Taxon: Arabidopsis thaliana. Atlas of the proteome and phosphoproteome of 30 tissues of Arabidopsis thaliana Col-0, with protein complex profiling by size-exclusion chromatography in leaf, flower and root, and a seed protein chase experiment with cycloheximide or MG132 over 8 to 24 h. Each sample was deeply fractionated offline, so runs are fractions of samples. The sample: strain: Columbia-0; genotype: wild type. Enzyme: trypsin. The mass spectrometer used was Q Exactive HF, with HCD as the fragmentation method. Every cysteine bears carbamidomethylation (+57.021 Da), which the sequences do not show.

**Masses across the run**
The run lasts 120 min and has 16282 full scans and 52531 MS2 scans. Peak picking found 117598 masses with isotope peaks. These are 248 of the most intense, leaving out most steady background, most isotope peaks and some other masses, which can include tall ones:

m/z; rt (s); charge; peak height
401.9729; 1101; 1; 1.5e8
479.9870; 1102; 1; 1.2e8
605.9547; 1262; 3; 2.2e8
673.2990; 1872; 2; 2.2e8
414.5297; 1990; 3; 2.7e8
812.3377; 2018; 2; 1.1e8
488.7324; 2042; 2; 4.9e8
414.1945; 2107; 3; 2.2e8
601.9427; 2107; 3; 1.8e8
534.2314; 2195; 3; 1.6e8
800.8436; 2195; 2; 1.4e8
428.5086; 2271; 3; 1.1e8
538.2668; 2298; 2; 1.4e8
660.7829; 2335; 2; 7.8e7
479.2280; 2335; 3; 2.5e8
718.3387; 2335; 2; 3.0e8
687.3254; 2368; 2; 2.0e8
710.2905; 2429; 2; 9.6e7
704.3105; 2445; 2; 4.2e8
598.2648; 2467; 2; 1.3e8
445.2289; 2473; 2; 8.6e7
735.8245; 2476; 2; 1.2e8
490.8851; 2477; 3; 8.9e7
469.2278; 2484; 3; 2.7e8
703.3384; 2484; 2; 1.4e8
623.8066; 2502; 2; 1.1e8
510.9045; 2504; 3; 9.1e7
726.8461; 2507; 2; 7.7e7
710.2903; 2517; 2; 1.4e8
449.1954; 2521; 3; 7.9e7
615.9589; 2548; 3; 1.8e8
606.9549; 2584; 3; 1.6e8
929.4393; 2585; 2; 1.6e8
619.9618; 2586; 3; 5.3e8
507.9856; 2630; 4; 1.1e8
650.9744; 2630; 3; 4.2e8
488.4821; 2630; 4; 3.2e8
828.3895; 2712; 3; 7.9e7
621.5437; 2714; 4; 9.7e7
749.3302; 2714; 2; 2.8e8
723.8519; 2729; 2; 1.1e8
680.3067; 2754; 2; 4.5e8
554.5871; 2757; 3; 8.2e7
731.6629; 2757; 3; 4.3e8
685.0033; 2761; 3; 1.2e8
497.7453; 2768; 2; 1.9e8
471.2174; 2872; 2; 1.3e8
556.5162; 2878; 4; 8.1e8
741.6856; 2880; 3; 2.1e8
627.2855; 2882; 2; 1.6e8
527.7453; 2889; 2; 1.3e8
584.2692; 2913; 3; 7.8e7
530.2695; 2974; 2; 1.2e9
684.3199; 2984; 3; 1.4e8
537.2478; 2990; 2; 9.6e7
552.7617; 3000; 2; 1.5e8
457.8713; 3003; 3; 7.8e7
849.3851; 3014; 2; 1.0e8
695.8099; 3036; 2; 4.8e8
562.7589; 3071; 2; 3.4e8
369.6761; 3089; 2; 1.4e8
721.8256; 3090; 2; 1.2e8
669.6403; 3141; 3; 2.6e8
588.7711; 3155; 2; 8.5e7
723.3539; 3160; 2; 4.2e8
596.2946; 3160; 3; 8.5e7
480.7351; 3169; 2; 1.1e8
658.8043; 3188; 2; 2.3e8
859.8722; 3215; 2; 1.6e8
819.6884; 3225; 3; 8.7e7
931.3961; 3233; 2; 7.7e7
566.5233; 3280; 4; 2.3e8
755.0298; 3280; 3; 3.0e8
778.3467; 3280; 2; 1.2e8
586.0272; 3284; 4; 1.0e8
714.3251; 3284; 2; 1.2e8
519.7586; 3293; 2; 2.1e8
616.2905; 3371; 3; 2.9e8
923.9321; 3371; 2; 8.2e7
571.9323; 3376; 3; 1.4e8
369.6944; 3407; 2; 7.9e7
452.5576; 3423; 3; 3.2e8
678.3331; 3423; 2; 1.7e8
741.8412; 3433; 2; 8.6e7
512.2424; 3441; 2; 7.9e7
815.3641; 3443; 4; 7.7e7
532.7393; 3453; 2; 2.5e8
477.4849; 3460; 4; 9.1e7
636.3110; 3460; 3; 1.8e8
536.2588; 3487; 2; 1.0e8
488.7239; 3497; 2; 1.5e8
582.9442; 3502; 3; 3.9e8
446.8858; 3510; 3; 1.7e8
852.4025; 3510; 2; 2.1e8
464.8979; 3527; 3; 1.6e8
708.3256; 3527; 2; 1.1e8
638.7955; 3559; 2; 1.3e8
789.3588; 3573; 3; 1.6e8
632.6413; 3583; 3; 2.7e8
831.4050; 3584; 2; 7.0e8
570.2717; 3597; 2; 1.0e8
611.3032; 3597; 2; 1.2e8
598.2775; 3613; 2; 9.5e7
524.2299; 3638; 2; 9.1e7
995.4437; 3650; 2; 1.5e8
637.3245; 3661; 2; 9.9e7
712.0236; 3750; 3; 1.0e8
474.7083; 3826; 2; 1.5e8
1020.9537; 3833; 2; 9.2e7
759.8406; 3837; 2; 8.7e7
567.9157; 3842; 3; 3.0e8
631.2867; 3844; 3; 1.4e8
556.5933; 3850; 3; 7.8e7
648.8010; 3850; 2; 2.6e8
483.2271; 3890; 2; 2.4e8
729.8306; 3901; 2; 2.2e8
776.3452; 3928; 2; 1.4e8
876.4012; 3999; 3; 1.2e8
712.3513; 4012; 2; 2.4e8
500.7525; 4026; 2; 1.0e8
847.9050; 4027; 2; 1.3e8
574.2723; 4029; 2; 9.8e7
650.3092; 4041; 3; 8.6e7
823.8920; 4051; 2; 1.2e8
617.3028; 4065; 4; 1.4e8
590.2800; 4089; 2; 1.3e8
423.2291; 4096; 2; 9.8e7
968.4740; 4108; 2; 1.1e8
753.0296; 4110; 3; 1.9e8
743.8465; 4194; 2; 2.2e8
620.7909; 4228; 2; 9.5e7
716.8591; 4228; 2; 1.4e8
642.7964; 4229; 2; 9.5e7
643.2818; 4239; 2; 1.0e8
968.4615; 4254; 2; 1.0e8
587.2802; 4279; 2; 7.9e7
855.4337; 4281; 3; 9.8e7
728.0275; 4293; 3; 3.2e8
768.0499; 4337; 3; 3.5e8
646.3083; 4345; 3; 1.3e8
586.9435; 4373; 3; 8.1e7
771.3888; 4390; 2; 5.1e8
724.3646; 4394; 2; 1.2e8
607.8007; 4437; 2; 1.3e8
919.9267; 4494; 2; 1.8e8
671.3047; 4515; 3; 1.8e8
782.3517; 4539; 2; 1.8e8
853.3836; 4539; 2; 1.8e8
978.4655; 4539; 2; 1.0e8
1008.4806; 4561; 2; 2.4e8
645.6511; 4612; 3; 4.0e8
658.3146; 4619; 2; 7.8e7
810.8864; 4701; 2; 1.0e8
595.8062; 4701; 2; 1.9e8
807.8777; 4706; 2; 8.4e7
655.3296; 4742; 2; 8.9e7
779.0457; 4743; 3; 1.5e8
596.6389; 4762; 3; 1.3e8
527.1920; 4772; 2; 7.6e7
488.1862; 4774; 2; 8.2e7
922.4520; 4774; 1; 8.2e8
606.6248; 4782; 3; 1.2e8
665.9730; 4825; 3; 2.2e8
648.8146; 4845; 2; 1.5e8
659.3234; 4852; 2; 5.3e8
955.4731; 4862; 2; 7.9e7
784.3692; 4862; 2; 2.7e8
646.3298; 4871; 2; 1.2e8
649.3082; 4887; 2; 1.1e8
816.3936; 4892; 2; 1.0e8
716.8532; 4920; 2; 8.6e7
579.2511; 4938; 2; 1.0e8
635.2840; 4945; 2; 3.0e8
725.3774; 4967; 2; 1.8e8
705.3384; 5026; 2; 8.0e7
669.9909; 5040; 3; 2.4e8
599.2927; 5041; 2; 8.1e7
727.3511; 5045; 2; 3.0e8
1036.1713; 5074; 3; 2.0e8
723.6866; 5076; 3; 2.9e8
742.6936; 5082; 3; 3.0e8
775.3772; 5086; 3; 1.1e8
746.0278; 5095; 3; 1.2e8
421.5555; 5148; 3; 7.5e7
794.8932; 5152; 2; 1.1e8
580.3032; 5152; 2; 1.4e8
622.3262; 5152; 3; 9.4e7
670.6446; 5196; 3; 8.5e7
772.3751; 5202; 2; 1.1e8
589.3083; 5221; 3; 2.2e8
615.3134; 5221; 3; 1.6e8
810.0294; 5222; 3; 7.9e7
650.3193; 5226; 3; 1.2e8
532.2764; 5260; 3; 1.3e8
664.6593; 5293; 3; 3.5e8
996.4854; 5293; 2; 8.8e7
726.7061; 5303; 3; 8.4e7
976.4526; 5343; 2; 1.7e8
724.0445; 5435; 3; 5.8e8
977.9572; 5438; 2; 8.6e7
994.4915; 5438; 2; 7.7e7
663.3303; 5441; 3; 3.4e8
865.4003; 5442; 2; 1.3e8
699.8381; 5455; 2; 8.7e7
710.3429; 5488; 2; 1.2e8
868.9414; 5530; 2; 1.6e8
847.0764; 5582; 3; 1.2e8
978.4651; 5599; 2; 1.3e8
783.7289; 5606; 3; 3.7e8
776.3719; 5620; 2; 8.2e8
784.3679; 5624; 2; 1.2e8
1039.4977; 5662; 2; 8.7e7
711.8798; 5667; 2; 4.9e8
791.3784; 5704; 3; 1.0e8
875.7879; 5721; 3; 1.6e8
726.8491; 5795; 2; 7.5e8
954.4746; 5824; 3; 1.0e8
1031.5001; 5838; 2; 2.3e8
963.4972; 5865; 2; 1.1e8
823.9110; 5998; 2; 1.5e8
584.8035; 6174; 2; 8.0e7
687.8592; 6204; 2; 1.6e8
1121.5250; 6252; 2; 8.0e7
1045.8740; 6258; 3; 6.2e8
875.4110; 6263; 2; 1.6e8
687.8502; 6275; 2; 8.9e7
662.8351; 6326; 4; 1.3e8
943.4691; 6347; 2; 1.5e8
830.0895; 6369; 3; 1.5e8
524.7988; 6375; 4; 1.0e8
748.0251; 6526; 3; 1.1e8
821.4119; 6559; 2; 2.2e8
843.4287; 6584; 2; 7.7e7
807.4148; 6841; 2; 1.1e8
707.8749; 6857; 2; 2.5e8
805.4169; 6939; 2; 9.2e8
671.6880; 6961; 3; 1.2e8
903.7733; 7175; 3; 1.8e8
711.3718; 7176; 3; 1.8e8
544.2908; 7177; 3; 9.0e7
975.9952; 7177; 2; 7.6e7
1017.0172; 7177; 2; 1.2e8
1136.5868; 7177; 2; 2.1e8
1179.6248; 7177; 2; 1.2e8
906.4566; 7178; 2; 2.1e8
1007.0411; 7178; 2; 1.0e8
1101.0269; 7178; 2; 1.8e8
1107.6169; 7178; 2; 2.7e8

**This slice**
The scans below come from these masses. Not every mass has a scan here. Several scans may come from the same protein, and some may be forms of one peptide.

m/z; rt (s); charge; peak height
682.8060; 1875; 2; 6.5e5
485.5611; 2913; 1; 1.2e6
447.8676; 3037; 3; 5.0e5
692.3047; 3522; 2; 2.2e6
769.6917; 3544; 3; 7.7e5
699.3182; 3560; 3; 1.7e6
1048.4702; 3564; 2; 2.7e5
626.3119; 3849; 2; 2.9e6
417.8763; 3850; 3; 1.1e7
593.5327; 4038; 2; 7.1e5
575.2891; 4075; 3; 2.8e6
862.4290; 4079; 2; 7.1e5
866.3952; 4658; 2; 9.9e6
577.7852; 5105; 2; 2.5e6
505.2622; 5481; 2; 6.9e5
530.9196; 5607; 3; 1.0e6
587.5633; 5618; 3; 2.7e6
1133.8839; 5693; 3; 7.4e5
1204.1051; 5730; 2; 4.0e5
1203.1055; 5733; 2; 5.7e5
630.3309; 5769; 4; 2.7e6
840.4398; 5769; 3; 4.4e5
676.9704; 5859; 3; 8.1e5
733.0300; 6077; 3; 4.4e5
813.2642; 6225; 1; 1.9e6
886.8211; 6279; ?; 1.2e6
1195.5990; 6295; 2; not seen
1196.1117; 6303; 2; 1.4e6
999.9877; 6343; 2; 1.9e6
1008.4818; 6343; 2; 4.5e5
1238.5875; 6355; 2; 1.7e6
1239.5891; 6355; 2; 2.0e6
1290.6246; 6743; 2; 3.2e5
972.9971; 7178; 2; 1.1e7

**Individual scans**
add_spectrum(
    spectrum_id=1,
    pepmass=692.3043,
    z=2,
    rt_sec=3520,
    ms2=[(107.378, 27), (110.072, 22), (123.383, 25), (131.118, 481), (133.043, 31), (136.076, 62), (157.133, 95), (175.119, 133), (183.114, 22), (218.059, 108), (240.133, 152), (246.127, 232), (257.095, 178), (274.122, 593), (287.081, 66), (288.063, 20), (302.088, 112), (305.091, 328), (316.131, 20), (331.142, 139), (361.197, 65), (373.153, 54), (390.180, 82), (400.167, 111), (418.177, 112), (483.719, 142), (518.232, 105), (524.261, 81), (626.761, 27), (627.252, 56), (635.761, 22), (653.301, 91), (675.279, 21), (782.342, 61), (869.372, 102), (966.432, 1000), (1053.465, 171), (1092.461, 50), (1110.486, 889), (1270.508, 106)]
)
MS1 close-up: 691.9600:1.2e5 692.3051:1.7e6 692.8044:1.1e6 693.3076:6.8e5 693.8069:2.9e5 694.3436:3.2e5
ID: LCGSPSEEYWR (near certain)
Fragment ions: y7 = 966.432, y9 = 1110.486, b2 = 274.122, internal-CGS = 305.091, a2 = 246.127, y8 = 1053.465, y7²⁺ = 483.719, b3 = 331.142, y1 = 175.119, b4 = 418.177, b4-H2O = 400.167, internal-CG = 218.059, y10 = 1270.508, y8-H2O²⁺ = 518.232, y6 = 869.372, y4 = 653.301, a4 = 390.180, y3 = 524.261, internal-CGS-H2O = 287.081, y2 = 361.197, immonium Y = 136.076, y5 = 782.342, y10-NH3²⁺ = 627.252, y9-H2O = 1092.461, immonium C(cam) = 133.043, y10-H2O²⁺ = 626.761, y10²⁺ = 635.761

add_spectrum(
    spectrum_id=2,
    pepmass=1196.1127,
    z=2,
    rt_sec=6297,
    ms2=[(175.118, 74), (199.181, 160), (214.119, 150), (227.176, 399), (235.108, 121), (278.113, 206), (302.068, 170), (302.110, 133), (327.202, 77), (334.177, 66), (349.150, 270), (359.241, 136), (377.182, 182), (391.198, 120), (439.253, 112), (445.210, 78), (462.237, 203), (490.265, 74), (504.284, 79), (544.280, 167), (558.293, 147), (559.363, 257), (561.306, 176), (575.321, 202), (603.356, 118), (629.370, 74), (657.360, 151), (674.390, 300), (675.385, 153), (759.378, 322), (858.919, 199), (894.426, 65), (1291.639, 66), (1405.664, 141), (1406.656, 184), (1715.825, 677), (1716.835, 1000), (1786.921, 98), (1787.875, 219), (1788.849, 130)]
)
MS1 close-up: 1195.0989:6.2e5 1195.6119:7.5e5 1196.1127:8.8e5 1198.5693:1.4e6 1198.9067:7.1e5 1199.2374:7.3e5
ID: LLVNYAPNVDEEMN[+0.9840]IDSLALR with an M+1 precursor (toss-up); else LLVNYAPNVDEEMNIDSLALR with an M+2 precursor (long shot); else LLVNYAPN[+0.9840]VDEEMNIDSLALR with an M+1 precursor (long shot)
The 1 Da shift has two readings: isotope or deamidation.
Fragment ions (first sequence): b15 = 1716.835, b2 = 227.176, b6 = 674.390, y5 = 559.363, y16 = 1787.875, internal-NY = 278.113, y15²⁺ = 858.919, y12 = 1406.656, internal-VNY = 377.182, a2 = 199.181, b6-NH3 = 657.360, internal-VN = 214.119, y3 = 359.241, internal-YA = 235.108, b5 = 603.356, y1 = 175.118, y11 = 1291.639, y16²⁺ = 894.426

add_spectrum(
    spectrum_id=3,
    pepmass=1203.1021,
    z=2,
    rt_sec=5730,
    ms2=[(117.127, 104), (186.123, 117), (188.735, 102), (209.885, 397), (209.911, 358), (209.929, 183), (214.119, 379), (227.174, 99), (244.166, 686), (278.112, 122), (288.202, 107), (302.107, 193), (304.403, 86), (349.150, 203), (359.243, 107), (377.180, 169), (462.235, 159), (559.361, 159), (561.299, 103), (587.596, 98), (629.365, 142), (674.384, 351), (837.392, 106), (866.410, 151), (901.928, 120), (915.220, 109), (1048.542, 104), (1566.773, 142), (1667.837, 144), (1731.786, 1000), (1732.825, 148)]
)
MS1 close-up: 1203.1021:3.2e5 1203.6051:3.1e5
ID: LLVNYAPNVDEEM[+15.9949]NIDSLALR (very likely)
Fragment ions: b6 = 674.384, y15²⁺ = 866.410, y16²⁺ = 901.928, y2 = 288.202, y3 = 359.243, y9 = 1048.542, b2 = 227.174

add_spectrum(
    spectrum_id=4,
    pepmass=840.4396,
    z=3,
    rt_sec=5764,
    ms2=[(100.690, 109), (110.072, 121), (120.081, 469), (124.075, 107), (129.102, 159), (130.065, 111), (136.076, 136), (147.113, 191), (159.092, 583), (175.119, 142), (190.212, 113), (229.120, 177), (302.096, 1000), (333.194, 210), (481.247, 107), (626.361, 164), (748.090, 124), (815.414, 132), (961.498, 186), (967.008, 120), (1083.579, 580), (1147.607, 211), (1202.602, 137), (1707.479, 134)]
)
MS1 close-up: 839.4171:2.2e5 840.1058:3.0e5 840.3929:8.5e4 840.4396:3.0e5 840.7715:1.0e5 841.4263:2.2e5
ID: LRNEILQTDWTSVIEKEEWK with an M+2 precursor (very likely)
Fragment ions: immonium W = 159.092, b9 = 1083.579, y9 = 1147.607, y2 = 333.194, y1 = 147.113, y7 = 961.498, b5 = 626.361, y1-H2O = 129.102, y19²⁺ = 1202.602, y7²⁺ = 481.247

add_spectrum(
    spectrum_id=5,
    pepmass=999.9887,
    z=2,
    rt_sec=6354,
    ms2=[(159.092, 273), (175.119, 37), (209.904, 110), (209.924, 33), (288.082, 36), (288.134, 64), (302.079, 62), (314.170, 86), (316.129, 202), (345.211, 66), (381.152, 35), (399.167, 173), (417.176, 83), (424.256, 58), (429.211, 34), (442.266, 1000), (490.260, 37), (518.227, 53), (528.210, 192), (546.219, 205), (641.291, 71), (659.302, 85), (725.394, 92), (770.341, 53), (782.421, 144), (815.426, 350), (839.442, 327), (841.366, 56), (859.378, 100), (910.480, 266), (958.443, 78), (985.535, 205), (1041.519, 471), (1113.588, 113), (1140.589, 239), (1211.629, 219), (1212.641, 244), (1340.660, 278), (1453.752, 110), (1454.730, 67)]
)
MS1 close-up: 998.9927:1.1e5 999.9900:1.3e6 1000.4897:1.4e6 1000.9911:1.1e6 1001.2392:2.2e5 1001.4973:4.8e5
ID: ETWEIEAVMAGGPWPPTK (near certain)
Fragment ions: y4 = 442.266, y10 = 1041.519, y8 = 839.442, y13 = 1340.660, immonium W = 159.092, y9 = 910.480, y12+i = 1212.641, y11 = 1140.589, y12 = 1211.629, b4 = 546.219, internal-WE = 316.129, b4-H2O = 528.210, b3-H2O = 399.167, y7 = 782.421, y14 = 1453.752, b7 = 859.378, y6 = 725.394, internal-IEA = 314.170, b5 = 659.302, b3 = 417.176, b8 = 958.443, b5-H2O = 641.291, y3 = 345.211, internal-TW = 288.134, y4-H2O = 424.256, b7-H2O = 841.366, a4 = 518.227, b6-H2O = 770.341, internal-WEI = 429.211

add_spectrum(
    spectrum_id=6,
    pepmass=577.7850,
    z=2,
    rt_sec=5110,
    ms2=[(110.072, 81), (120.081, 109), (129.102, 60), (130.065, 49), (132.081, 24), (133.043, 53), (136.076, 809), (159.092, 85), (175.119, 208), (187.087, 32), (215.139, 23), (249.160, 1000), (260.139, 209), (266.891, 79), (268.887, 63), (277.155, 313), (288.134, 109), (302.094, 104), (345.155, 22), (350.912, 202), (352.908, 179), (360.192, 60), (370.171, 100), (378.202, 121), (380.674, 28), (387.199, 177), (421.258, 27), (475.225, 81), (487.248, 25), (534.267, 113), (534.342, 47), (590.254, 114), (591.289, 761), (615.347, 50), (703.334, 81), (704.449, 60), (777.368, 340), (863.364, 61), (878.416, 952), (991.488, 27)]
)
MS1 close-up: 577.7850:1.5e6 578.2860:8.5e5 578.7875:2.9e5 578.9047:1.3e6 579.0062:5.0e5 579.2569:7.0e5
ID: YITWGFPDR (near certain)
Fragment ions: a2 = 249.160, y7 = 878.416, immonium Y = 136.076, y5 = 591.289, y6 = 777.368, b2 = 277.155, internal-TW-CO = 260.139, y1 = 175.119, y3 = 387.199, b3 = 378.202, y4 = 534.267, immonium F = 120.081, internal-TW = 288.134, y3-NH3 = 370.171, immonium W = 159.092, b3-H2O = 360.192, y6-NH3²⁺ = 380.674, y8-H2O²⁺ = 487.248, internal-IT = 215.139, internal-TWG = 345.155
Probably mixed in: HLVALLGYCLDGNER [z=3] - b4 = 421.258, y4 = 475.225, b5 = 534.342, y5 = 590.254, y6 = 703.334, b7 = 704.449, y7 = 863.364

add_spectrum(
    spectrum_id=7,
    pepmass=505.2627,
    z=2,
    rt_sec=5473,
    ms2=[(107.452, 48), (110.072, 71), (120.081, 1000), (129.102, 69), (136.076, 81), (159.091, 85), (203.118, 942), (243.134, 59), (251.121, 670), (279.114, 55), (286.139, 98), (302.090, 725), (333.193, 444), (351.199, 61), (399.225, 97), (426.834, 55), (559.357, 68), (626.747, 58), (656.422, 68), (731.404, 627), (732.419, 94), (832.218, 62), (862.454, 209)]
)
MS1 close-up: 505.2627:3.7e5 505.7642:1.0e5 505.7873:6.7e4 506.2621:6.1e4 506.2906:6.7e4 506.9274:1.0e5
ID: FMGDLIWK (near certain)
Fragment ions: immonium F = 120.081, a2 = 251.121, y6 = 731.404, y2 = 333.193, y7 = 862.454, internal-GDL = 286.139, internal-GDLI = 399.225, immonium W = 159.091, y1-H2O = 129.102, y4 = 559.357, b2 = 279.114

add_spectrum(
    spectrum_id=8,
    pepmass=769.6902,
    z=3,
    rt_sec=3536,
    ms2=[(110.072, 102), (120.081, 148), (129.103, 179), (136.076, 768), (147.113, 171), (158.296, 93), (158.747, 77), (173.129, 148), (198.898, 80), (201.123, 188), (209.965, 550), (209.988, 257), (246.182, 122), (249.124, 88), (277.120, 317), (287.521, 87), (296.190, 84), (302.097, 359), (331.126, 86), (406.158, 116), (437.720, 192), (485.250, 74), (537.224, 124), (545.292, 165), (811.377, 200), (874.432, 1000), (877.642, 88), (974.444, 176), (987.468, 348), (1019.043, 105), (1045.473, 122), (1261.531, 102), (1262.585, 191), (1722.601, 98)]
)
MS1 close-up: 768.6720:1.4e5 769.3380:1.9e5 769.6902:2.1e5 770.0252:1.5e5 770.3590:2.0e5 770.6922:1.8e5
ID: YLHDGGPAYATGTEPMAEEAVK (very likely)
Fragment ions: y8 = 874.432, immonium Y = 136.076, b8 = 811.377, y8²⁺ = 437.720, y12 = 1262.585, y1-H2O = 129.103, b9 = 974.444, y1 = 147.113, b10 = 1045.473, y2 = 246.182, immonium H = 110.072

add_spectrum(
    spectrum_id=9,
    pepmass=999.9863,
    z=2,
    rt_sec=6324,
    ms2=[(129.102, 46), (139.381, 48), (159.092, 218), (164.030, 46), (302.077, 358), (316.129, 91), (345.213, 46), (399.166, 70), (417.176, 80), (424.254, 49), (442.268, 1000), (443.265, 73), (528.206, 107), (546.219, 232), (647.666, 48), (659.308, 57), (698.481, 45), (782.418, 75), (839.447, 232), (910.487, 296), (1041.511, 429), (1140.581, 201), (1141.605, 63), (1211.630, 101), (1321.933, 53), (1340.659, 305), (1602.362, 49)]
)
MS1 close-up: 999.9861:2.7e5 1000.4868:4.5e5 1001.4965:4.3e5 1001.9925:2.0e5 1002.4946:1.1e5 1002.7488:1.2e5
Same precursor as scan 5. The peaks in common include that scan's y4, y7, y8, y9, y10, y11, y12 and y13.
ID: ETWEIEAVMAGGPWPPTK (near certain)
Fragment ions: y4 = 442.268, y10 = 1041.511, y13 = 1340.659, y9 = 910.487, b4 = 546.219, y8 = 839.447, immonium W = 159.092, y11 = 1140.581, b4-H2O = 528.206, y12 = 1211.630, internal-WE = 316.129, b3 = 417.176, y7 = 782.418, b3-H2O = 399.166, b5 = 659.308, y4-H2O = 424.254, y1-H2O = 129.102, y3 = 345.213

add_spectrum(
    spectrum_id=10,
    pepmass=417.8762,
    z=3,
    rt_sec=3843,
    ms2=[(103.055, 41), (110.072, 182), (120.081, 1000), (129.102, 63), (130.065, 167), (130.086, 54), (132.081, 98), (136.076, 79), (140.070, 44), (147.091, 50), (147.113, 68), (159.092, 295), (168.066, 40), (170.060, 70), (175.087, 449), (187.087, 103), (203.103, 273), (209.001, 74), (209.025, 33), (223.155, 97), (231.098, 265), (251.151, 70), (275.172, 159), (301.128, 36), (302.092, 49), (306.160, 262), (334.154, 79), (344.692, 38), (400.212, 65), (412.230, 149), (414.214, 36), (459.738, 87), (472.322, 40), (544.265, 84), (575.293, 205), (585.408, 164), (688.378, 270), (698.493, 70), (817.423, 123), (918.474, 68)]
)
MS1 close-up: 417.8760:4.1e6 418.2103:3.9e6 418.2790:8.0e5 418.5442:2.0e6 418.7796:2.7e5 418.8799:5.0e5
ID: FWTEIYHGAK (near certain)
Fragment ions: immonium F = 120.081, immonium W = 159.092, internal-TE-CO = 203.103, y6 = 688.378, internal-TE = 231.098, a2 = 306.160, y5 = 575.293, immonium H = 110.072, y3 = 275.172, y4 = 412.230, y7 = 817.423, y8²⁺ = 459.738, y9-NH3²⁺ = 544.265, b2 = 334.154, immonium Y = 136.076, y1 = 147.113, y8 = 918.474, y7-H2O²⁺ = 400.212, y1-H2O = 129.102, y1-NH3 = 130.086, y6²⁺ = 344.692, internal-IYH = 414.214, internal-YH = 301.128

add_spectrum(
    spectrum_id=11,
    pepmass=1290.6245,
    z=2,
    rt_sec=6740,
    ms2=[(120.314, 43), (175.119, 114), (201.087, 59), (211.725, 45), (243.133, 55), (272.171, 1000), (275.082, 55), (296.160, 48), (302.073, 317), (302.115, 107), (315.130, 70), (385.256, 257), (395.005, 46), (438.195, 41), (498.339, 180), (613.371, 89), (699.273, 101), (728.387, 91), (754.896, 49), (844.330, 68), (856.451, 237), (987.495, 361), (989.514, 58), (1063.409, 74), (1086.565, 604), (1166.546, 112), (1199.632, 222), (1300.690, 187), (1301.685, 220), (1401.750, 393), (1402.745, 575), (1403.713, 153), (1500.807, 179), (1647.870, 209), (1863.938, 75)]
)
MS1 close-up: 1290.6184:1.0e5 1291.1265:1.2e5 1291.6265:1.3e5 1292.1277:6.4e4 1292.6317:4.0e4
ID: ELAENCSEFVTTIVMQDDIIPR (near certain)
Fragment ions: y2 = 272.171, y9 = 1086.565, y12+i = 1402.745, y12 = 1401.750, y8 = 987.495, y3 = 385.256, y7 = 856.451, y10 = 1199.632, y11+i = 1301.685, y14 = 1647.870, y11 = 1300.690, y4 = 498.339, y13 = 1500.807, y1 = 175.119, b6-H2O = 699.273, y6 = 728.387, y5 = 613.371, y16 = 1863.938, b9-NH3 = 1063.409, internal-AEN = 315.130, internal-AE = 201.087, b2 = 243.133, internal-NC = 275.082, b3-H2O = 296.160

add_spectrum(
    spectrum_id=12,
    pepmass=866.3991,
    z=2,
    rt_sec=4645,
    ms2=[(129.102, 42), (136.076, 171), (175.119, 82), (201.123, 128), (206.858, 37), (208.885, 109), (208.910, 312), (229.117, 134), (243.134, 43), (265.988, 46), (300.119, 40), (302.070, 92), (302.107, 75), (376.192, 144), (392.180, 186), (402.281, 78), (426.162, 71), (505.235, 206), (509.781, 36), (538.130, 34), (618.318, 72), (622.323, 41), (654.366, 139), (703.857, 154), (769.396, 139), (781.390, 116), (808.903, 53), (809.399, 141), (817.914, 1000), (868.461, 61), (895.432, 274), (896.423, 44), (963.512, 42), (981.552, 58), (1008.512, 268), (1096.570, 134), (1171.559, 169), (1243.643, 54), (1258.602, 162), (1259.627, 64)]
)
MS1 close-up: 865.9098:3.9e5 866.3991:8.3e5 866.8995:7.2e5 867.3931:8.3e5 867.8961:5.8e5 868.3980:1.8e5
ID: ATGDESYLNYIESNR (very likely)
Fragment ions: y7 = 895.432, y8 = 1008.512, y4 = 505.235, immonium Y = 136.076, y9 = 1171.559, y10 = 1258.602, y3 = 376.192, y6 = 781.390, y1 = 175.119, y5 = 618.318

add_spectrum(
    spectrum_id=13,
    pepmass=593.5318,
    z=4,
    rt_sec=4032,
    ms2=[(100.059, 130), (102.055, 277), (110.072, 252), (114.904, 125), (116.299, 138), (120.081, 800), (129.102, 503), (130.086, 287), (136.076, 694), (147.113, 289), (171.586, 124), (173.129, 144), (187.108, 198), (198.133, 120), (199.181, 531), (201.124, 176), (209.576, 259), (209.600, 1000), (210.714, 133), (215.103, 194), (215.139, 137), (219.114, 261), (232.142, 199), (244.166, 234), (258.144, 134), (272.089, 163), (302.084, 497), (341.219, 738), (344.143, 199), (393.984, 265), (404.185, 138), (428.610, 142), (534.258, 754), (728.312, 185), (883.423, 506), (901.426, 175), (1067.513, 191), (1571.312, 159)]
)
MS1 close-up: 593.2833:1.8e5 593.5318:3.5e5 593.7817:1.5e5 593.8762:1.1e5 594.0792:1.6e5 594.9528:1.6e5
ID: ILCHFETLSSDPSFEEHPPK with an M+1 precursor (very likely)
Fragment ions: immonium F = 120.081, y9²⁺ = 534.258, y3 = 341.219, a2 = 199.181, y7 = 883.423, y1-H2O = 129.102, y1 = 147.113, y1-NH3 = 130.086, immonium E = 102.055, immonium H = 110.072, y2 = 244.166, y9 = 1067.513, internal-LS = 201.124, b7 = 901.426, internal-LS-CO = 173.129, internal-TL = 215.139

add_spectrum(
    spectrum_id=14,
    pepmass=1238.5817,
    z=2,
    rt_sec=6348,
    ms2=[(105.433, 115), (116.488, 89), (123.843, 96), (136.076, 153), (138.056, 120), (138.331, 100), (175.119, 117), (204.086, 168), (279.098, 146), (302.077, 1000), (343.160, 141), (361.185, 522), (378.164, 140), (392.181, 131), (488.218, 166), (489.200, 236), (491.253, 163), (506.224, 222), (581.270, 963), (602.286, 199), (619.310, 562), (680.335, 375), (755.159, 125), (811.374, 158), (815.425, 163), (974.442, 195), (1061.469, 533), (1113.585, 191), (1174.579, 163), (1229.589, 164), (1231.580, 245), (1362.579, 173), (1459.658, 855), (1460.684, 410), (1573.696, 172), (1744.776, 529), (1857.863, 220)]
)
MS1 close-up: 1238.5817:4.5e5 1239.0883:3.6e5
ID: QVDYILGNNPMGLSYMVGYGER (near certain)
Fragment ions: y5 = 581.270, y13 = 1459.658, b5 = 619.310, y9 = 1061.469, y16 = 1744.776, y3 = 361.185, y6 = 680.335, y11 = 1231.580, b4-NH3 = 489.200, b4 = 506.224, y17 = 1857.863, b5-NH3 = 602.286, y8 = 974.442, y14 = 1573.696, b4-H2O = 488.218, precursor-H2O²⁺ = 1229.589, internal-VDYI = 491.253, y7 = 811.374, immonium Y = 136.076, internal-DY = 279.098, b3 = 343.160, internal-VDY = 378.164, internal-DYI = 392.181, y1 = 175.119

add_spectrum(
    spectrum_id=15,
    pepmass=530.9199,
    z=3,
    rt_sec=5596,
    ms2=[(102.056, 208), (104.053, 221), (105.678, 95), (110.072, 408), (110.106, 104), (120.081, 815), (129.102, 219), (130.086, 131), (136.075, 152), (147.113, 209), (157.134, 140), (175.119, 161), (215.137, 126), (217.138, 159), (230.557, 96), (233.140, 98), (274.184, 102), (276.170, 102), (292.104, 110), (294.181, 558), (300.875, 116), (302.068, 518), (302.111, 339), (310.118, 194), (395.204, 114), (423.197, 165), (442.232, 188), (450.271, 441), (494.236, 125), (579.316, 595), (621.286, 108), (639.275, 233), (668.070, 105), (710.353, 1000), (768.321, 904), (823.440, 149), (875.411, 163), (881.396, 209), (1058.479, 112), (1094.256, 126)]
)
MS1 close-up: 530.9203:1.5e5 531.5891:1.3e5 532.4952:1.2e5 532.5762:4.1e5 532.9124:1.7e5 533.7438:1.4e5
ID: N[+0.9840]HGISEELMEGVFK (near certain)
Fragment ions: y6 = 710.353, b7 = 768.321, immonium F = 120.081, y5 = 579.316, y2 = 294.181, y4 = 450.271, immonium H = 110.072, b6 = 639.275, immonium M = 104.053, y1-H2O = 129.102, y1 = 147.113, b8 = 881.396, immonium E = 102.056, b3 = 310.118, b4 = 423.197, y7 = 823.440, y1-NH3 = 130.086, a4 = 395.204, b3-H2O = 292.104, y2-H2O = 276.170

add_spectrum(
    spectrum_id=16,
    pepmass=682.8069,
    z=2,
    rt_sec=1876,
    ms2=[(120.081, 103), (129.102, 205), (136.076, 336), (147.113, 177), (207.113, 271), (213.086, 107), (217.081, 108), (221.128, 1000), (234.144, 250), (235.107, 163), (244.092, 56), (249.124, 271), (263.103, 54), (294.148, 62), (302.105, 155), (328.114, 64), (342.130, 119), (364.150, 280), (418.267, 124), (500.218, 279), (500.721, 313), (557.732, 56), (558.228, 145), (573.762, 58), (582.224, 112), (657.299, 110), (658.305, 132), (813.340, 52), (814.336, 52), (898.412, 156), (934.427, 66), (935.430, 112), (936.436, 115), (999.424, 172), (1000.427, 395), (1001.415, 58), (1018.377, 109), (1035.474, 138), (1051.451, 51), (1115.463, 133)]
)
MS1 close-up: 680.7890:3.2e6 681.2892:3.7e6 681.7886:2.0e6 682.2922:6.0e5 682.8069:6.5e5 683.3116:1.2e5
ID: SNQHDYSDALSK (near certain)
Fragment ions: immonium Y = 136.076, y2 = 234.144, y1-H2O = 129.102, y1 = 147.113, y8 = 898.412, y9 = 1035.474, y4 = 418.267, b5 = 582.224, b9 = 1018.377, y10-NH3²⁺ = 573.762, b10-NH3²⁺ = 557.732

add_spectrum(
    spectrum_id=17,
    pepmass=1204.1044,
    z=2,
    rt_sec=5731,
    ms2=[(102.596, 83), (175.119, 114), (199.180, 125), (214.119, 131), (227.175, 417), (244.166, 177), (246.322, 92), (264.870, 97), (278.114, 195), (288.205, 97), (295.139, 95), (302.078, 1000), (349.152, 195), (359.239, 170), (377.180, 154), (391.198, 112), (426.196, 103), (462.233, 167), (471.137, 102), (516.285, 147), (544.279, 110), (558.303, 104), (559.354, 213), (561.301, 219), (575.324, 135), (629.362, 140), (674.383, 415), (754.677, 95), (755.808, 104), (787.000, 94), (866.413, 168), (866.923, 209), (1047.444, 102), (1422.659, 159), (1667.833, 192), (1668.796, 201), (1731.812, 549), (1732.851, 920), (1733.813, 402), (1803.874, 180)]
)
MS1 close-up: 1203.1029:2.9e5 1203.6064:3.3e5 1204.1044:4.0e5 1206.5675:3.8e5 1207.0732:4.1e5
ID: LLVNYAPNVDEEM[+15.9949]NIDSLALR with an M+2 precursor (likely); else LLVN[+0.9840]YAPNVDEEM[+15.9949]NIDSLALR with an M+1 precursor (long shot)
The 1 Da shift has two readings: isotope or deamidation.
Fragment ions (first sequence): b15 = 1731.812, b2 = 227.175, b6 = 674.383, y5 = 559.354, internal-NYA = 349.152, b15-CH4SO = 1667.833, y3 = 359.239, y15²⁺ = 866.413, internal-VNY = 377.180, a2 = 199.180, y1 = 175.119, internal-PNVD = 426.196, y2 = 288.205

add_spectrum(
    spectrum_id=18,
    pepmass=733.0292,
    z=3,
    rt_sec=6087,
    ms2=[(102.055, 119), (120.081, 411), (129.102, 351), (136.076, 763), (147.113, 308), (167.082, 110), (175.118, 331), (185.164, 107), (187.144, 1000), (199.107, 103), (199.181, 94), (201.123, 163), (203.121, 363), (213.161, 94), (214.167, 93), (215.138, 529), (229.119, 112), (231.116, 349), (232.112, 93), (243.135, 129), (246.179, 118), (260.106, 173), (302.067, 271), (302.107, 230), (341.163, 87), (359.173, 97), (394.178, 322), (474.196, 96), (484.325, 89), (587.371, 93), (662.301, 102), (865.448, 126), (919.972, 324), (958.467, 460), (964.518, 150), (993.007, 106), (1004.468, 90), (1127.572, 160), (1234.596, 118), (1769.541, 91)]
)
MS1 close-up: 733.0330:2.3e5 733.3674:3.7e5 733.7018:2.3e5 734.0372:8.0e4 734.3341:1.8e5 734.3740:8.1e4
ID: QMVPEWVEAYVDYNGLKR (very likely)
Fragment ions: immonium Y = 136.076, y1 = 175.118, b2 = 260.106, y9 = 1127.572, y8 = 964.518, y7 = 865.448, immonium E = 102.055, b3 = 359.173, a2 = 232.112, b3-H2O = 341.163

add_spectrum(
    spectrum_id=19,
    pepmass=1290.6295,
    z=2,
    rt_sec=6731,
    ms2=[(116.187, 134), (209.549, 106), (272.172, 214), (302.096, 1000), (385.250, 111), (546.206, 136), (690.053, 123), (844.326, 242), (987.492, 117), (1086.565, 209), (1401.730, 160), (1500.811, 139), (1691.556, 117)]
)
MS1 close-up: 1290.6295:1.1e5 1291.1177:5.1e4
The same precursor as scan 11 and at about the same time. Shared peaks include that scan's y2, y3, y8, y9, y12 and y13.
ID: ELAENCSEFVTTIVMQDDIIPR (very likely)
Fragment ions: y2 = 272.172, y9 = 1086.565, y12 = 1401.730, y13 = 1500.811, y8 = 987.492, y3 = 385.250

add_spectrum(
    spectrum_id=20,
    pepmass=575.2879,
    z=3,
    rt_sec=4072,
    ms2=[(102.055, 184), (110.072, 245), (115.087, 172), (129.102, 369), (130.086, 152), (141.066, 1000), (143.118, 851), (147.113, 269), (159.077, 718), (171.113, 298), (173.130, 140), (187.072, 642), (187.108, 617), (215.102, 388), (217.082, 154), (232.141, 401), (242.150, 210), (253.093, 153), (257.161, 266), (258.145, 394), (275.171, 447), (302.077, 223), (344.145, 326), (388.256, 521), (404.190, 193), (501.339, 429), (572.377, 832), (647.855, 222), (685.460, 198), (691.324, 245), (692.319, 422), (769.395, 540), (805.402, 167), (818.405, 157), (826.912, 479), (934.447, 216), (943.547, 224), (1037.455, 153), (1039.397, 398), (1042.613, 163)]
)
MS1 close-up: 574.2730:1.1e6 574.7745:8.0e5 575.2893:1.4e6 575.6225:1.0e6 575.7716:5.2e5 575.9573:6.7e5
ID: ADNEDHVEEIALLQK (near certain)
Fragment ions: y5 = 572.377, a2 = 159.077, b2 = 187.072, y13²⁺ = 769.395, y3 = 388.256, y14²⁺ = 826.912, y2 = 275.171, y4 = 501.339, b9 = 1039.397, y2-NH3 = 258.145, y1-H2O = 129.102, y1 = 147.113, y2-H2O = 257.161, immonium H = 110.072, y8 = 943.547, y11²⁺ = 647.855, internal-LQ = 242.150, y6 = 685.460, immonium E = 102.055, y9 = 1042.613, y14-NH3²⁺ = 818.405, internal-DH = 253.093, y1-NH3 = 130.086

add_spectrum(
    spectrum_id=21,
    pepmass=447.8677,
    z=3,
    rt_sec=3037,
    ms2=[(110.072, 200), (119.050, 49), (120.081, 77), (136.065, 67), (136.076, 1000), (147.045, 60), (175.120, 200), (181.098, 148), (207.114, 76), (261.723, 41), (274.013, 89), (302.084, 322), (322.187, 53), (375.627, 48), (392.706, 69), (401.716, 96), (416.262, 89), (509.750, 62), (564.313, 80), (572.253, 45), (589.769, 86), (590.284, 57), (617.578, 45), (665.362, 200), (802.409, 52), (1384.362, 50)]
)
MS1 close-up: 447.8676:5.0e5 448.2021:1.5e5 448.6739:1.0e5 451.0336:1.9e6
ID: YCTDHTELFR (near certain)
Fragment ions: immonium Y = 136.076, y5 = 665.362, immonium H = 110.072, y1 = 175.120, y6²⁺ = 401.716, y9²⁺ = 589.769, y4 = 564.313, immonium F = 120.081, y6-H2O²⁺ = 392.706, y8²⁺ = 509.750, y2 = 322.187, y6 = 802.409

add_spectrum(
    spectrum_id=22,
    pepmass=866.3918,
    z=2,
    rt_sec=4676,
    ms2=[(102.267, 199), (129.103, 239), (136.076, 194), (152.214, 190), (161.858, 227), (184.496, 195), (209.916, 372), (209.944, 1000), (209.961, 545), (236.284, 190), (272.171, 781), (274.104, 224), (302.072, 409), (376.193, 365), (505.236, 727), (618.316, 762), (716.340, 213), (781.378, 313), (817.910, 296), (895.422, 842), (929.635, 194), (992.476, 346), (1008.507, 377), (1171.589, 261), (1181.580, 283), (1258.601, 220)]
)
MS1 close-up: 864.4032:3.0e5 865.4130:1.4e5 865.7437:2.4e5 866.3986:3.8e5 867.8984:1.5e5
Same precursor as scan 12. The peaks in common include scan 12's y3, y4, y5, y6, y7, y8 and y10.
ID: ATGDESYLNYIESNR (near certain)
Fragment ions: y7 = 895.422, y5 = 618.316, y4 = 505.236, y8 = 1008.507, y3 = 376.193, y6 = 781.378, internal-TGD = 274.104, y10 = 1258.601, immonium Y = 136.076

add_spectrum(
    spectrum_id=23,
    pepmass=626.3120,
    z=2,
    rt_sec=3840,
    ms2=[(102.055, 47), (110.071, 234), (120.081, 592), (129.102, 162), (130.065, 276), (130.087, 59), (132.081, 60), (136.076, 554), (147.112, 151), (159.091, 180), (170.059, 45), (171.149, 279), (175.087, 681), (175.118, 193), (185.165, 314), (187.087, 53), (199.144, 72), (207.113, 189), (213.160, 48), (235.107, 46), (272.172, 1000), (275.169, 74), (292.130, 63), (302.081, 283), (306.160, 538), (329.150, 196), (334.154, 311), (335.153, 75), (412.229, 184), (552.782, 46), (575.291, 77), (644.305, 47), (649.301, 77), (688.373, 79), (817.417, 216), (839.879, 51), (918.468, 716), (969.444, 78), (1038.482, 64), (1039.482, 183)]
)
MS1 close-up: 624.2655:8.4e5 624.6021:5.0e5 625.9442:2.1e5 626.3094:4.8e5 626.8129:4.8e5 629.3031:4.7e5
Same neutral mass as scan 10, in a different charge state and at about the same time. The peaks in common include scan 10's b2, y1, y3, y4, y5, y6, y7 and y8.
ID: FWTEIYHGAK (near certain)
Fragment ions: y8 = 918.468, immonium F = 120.081, immonium Y = 136.076, a2 = 306.160, b2 = 334.154, immonium H = 110.071, y7 = 817.417, y4 = 412.229, immonium W = 159.091, y1-H2O = 129.102, y1 = 147.112, y6 = 688.373, y5 = 575.291, y3 = 275.169, y1-NH3 = 130.087, immonium E = 102.055, y9²⁺ = 552.782

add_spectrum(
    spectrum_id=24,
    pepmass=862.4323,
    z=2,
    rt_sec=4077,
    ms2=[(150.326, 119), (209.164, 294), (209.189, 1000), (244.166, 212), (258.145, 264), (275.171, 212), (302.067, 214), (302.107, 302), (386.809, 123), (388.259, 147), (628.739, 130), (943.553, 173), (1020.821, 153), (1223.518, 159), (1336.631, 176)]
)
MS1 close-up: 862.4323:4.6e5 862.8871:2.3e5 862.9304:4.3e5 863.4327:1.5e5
Same neutral mass as scan 20, at another charge and at about the same time. Recurring here: scan 20's y2, y3 and y8.
ID: ADNEDHVEEIALLQK (very likely)
Fragment ions: y2-NH3 = 258.145, y2 = 275.171, y8 = 943.553, b11 = 1223.518, y3 = 388.259

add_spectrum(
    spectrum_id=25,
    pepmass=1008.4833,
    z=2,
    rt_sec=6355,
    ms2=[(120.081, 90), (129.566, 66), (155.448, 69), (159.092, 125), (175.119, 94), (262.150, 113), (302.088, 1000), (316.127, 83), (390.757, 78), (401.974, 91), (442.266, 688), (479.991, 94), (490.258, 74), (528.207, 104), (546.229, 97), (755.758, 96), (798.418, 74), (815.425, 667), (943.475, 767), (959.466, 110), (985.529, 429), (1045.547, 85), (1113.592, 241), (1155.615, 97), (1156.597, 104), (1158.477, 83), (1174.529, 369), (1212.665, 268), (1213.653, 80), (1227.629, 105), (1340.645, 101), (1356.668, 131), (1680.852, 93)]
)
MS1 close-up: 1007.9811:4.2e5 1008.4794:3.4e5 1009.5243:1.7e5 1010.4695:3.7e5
ID: ETWEIEAVM[+15.9949]AGGPWPPTK with an M+1 precursor (toss-up); else ETWEIEAVMAGGPW[+15.9949]PPTK with an M+1 precursor (long shot)
Too few site-determining ions to place the modification firmly.
Fragment ions (first sequence): y17²⁺ = 943.475, y4 = 442.266, y13 = 1356.668, immonium W = 159.092, y12 = 1227.629, b4-H2O = 528.207, y11 = 1156.597, b4 = 546.229

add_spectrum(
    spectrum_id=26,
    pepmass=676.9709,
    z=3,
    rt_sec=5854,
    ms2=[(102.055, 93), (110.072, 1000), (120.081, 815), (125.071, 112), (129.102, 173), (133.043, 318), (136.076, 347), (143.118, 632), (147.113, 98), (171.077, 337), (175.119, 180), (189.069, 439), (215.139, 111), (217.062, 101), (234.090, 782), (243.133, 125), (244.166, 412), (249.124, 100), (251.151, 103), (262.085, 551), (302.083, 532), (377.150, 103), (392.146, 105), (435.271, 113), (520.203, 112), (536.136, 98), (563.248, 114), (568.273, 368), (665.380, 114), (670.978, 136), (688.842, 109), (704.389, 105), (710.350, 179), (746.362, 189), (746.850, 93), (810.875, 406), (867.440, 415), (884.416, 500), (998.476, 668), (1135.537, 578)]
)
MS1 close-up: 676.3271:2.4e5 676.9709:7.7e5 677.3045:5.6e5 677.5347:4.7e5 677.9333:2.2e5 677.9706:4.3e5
ID: CTFEDQIHMSDMVFLR (near certain)
Fragment ions: immonium H = 110.072, immonium F = 120.081, a2 = 234.090, y8 = 998.476, y9 = 1135.537, b2 = 262.085, y14²⁺ = 884.416, y7 = 867.440, y13²⁺ = 810.875, y9²⁺ = 568.273, a1 = 133.043, y12²⁺ = 746.362, y1 = 175.119, y5 = 665.380, y3 = 435.271, internal-FEDQ = 520.203, y11²⁺ = 688.842, internal-FED = 392.146, internal-IH = 251.151, internal-TF = 249.124, immonium E = 102.055

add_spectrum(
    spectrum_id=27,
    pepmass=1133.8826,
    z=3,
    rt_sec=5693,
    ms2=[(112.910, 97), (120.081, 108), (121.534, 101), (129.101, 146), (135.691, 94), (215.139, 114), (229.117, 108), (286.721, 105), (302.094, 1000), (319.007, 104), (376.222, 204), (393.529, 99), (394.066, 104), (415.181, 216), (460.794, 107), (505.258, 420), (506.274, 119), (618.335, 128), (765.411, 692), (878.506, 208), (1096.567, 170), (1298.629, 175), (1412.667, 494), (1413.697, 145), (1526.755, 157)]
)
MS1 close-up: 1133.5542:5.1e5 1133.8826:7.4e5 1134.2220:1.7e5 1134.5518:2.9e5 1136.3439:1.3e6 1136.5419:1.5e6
ID: LEGDISSVKEENQNLSELNDSSMIFLETQK with an M+2 precursor (likely); else LEGDISSVKEENQN[+0.9840]LSELNDSSMIFLETQK with an M+1 precursor (long shot); else LEGDISSVKEEN[+0.9840]QNLSELNDSSMIFLETQK with an M+1 precursor (long shot)
The 1 Da shift has two readings: isotope or deamidation.
Fragment ions (first sequence): y6 = 765.411, y12 = 1412.667, y4 = 505.258, b4 = 415.181, y7 = 878.506, y3 = 376.222, y11 = 1298.629, y9 = 1096.567, y1-H2O = 129.101, y5 = 618.335, a2 = 215.139, internal-DI = 229.117, immonium F = 120.081

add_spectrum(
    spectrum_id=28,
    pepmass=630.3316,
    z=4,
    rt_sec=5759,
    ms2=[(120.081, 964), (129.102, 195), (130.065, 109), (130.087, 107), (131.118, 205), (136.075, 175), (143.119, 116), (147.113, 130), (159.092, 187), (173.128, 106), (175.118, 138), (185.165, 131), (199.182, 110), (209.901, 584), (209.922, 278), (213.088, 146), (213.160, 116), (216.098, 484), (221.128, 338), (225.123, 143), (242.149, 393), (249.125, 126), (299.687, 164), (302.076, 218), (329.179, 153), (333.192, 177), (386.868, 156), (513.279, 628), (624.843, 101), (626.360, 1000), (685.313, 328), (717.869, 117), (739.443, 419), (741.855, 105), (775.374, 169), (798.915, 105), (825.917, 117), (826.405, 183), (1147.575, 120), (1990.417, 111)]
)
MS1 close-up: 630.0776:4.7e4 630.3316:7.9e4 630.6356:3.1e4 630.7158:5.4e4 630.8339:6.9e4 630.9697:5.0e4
ID: LRNEILQTDWTSVIEKEEWK with an M+1 precursor (very likely)
Fragment ions: b5 = 626.360, b4 = 513.279, b6 = 739.443, y1-H2O = 129.102, immonium W = 159.092, y2 = 333.192, y12²⁺ = 775.374, y1 = 147.113, y13²⁺ = 825.917, y11²⁺ = 717.869, y1-NH3 = 130.087

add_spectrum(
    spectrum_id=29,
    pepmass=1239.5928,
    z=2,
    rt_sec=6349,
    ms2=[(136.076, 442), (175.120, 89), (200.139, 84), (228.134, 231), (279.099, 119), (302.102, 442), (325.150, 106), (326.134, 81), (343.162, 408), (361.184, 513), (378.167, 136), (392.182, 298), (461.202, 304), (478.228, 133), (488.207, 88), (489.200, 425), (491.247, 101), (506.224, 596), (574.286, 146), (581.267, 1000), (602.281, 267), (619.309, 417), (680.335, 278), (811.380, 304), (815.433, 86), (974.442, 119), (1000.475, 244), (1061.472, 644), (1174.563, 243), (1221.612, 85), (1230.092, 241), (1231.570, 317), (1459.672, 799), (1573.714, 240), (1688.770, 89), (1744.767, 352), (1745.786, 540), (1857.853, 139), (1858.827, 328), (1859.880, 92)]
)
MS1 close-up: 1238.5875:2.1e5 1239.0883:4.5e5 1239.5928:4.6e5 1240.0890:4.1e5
ID: QVDYILGNNPMGLSYMVGYGER with an M+2 precursor (near certain)
Fragment ions: y5 = 581.267, y13 = 1459.672, y9 = 1061.472, b4 = 506.224, y16+i = 1745.786, y3 = 361.184, immonium Y = 136.076, b4-NH3 = 489.200, b5 = 619.309, b3 = 343.162, y16 = 1744.767, y11 = 1231.570, y7 = 811.380, internal-DYI = 392.182, y6 = 680.335, b5-NH3 = 602.281, b9-NH3 = 1000.475, y10 = 1174.563, y14 = 1573.714, b2 = 228.134, y17 = 1857.853, internal-VDY = 378.167, a4 = 478.228, y8 = 974.442, internal-DY = 279.099, b3-H2O = 325.150, internal-VDYI = 491.247, y1 = 175.120, b4-H2O = 488.207, a2 = 200.139, b3-NH3 = 326.134

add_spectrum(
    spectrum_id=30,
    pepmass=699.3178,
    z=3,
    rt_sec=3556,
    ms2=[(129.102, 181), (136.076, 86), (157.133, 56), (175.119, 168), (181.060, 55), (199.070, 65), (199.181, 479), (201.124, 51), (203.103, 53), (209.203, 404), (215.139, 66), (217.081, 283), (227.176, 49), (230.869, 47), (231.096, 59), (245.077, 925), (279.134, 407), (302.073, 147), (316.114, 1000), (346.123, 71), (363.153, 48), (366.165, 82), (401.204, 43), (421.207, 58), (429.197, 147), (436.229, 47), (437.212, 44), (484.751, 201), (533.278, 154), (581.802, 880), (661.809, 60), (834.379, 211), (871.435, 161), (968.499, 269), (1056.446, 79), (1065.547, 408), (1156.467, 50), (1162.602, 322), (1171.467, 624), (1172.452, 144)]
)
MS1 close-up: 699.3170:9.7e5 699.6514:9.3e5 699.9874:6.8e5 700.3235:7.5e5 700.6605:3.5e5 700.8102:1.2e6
ID: DEAITEDCPPPPEFHSVR (near certain)
Fragment ions: b3 = 316.114, b2 = 245.077, y10²⁺ = 581.802, y9 = 1065.547, y10 = 1162.602, a2 = 217.081, y8 = 968.499, y14²⁺ = 834.379, y8²⁺ = 484.751, y1 = 175.119, y7 = 871.435, y9²⁺ = 533.278, b4 = 429.197, internal-TED = 346.123, internal-IT = 215.139, y11²⁺ = 661.809, internal-TE = 231.096, internal-PPPE = 421.207, internal-TE-CO = 203.103, y7²⁺ = 436.229, a4 = 401.204

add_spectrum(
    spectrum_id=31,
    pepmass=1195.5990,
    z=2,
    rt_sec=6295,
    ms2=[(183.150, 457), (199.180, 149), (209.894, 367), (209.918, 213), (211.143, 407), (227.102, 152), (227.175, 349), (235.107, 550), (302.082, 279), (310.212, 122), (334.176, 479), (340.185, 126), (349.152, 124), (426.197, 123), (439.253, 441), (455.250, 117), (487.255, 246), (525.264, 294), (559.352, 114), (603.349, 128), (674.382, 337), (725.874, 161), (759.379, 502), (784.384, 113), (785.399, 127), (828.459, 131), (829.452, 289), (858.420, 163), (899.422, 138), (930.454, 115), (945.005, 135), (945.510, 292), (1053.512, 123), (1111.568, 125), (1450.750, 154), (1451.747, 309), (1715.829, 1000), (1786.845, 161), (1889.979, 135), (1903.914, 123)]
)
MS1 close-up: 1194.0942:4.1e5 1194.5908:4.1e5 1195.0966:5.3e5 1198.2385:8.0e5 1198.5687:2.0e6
ID: LLVNYAPNVDEEMNIDSLALR with an M+1 precursor (toss-up); else LLVN[+0.9840]YAPNVDEEMNIDSLALR (long shot)
The 1 Da shift has two readings: isotope or deamidation.
Fragment ions (first sequence): b15 = 1715.829, b2 = 227.175, b6 = 674.382, y15²⁺ = 858.420, y16 = 1786.845, a2 = 199.180, b5 = 603.349, internal-NYA = 349.152, internal-PNVD = 426.197, y5 = 559.352

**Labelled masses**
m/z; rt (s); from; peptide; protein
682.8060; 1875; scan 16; SNQHDYSDALSK; At4g39010
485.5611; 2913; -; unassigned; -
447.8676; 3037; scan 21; YCTDHTELFR; Xaa-Pro dipeptidase (A0A7G2F8D6)
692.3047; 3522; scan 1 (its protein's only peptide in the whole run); LCGSPSEEYWR; Protein kinase superfamily protein (F4I854) (rests on one peptide)
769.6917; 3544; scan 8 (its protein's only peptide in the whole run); YLHDGGPAYATGTEPMAEEAVK; Polymerase/histidinol phosphatase N-terminal domain-containing protein (A0A178VTS0) (rests on one peptide)
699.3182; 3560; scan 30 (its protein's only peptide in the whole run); DEAITEDCPPPPEFHSVR; RFC3 (rests on one peptide)
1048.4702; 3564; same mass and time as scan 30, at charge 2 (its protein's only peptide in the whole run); DEAITEDCPPPPEFHSVR; RFC3 (rests on one peptide)
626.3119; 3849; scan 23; FWTEIYHGAK; Bms1-type G domain-containing protein (A0A178WK84)
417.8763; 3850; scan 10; FWTEIYHGAK; Bms1-type G domain-containing protein (A0A178WK84)
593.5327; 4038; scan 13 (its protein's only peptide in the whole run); ILCHFETLSSDPSFEEHPPK with an M+1 precursor; Uncharacterized protein (A0A178V0I8) (rests on one peptide)
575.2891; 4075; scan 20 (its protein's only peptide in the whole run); ADNEDHVEEIALLQK; PIE1 (rests on one peptide)
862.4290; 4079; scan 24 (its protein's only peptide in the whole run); ADNEDHVEEIALLQK; PIE1 (rests on one peptide)
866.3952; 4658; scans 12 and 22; ATGDESYLNYIESNR; At4g39010
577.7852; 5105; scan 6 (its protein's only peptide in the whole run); YITWGFPDR; SPI (rests on one peptide)
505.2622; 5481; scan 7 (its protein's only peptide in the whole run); FMGDLIWK; GET3C (rests on one peptide)
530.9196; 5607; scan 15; N[+0.9840]HGISEELMEGVFK; hypothetical protein (A0A7G2F340)
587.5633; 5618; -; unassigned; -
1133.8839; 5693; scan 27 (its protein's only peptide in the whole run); LEGDISSVKEENQNLSELNDSSMIFLETQK with an M+2 precursor (uncertain); NET1A (rests on one peptide)
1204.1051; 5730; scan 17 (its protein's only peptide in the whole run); LLVNYAPNVDEEM[+15.9949]NIDSLALR with an M+2 precursor (uncertain); Uncharacterized protein (A0A178V0I8) (rests on one peptide)
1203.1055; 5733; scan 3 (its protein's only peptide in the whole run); LLVNYAPNVDEEM[+15.9949]NIDSLALR; Uncharacterized protein (A0A178V0I8) (rests on one peptide)
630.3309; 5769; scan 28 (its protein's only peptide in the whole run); LRNEILQTDWTSVIEKEEWK with an M+1 precursor; MHK10.17 (rests on one peptide)
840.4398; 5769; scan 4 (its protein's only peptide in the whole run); LRNEILQTDWTSVIEKEEWK with an M+2 precursor; MHK10.17 (rests on one peptide)
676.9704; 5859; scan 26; CTFEDQIHMSDMVFLR; Bms1-type G domain-containing protein (A0A178WK84)
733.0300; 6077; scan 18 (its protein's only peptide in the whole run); QMVPEWVEAYVDYNGLKR; PHO1-H10 (rests on one peptide)
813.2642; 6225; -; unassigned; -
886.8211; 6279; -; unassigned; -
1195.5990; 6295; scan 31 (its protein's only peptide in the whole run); LLVNYAPNVDEEMNIDSLALR with an M+1 precursor (only a guess); Uncharacterized protein (A0A178V0I8), if the peptide is right (rests on one peptide)
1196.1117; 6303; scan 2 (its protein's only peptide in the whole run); LLVNYAPNVDEEMN[+0.9840]IDSLALR with an M+1 precursor (uncertain); Uncharacterized protein (A0A178V0I8) (rests on one peptide)
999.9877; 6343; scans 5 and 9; ETWEIEAVMAGGPWPPTK; Xaa-Pro dipeptidase (A0A7G2F8D6)
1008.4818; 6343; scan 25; ETWEIEAVM[+15.9949]AGGPWPPTK with an M+1 precursor (uncertain); Xaa-Pro dipeptidase (A0A7G2F8D6), if the peptide is right
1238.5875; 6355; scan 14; QVDYILGNNPMGLSYMVGYGER; At4g39010
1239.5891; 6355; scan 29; QVDYILGNNPMGLSYMVGYGER with an M+2 precursor; At4g39010
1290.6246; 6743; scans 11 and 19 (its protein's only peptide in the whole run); ELAENCSEFVTTIVMQDDIIPR; MHK10.17 (rests on one peptide)
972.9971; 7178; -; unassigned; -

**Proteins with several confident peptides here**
- Scans 2, 3, 13 and 17: 2 peptides of Uncharacterized protein (AXX17_At4g35520, A0A178V0I8). These scans cover residues 654-673 and 1101-1121 of its 2651 residues. Scan 31 may belong here too.
- Scans 4, 11, 19 and 28: 2 peptides of Alpha/beta-Hydrolases superfamily protein (MHK10.17, F4IN30). These scans cover residues 353-374 and 383-402 of its 546 residues.
- Scans 5, 9 and 21: 2 peptides of Xaa-Pro dipeptidase (AT9943_LOCUS17037, A0A7G2F8D6). These scans cover residues 51-60 and 469-486 of its 486 residues. Scan 25 may belong here too.
- Scans 10, 23 and 26: 2 peptides of Bms1-type G domain-containing protein (AXX17_At1g06360, A0A178WK84). These scans cover residues 207-216 and 988-1003 of its 1175 residues.
- Scans 12, 14, 16, 22 and 29: 3 peptides of Endoglucanase 24 (At4g39010, Q93YQ7). These scans cover residues 25-36, 254-268 and 387-408 of its 497 residues.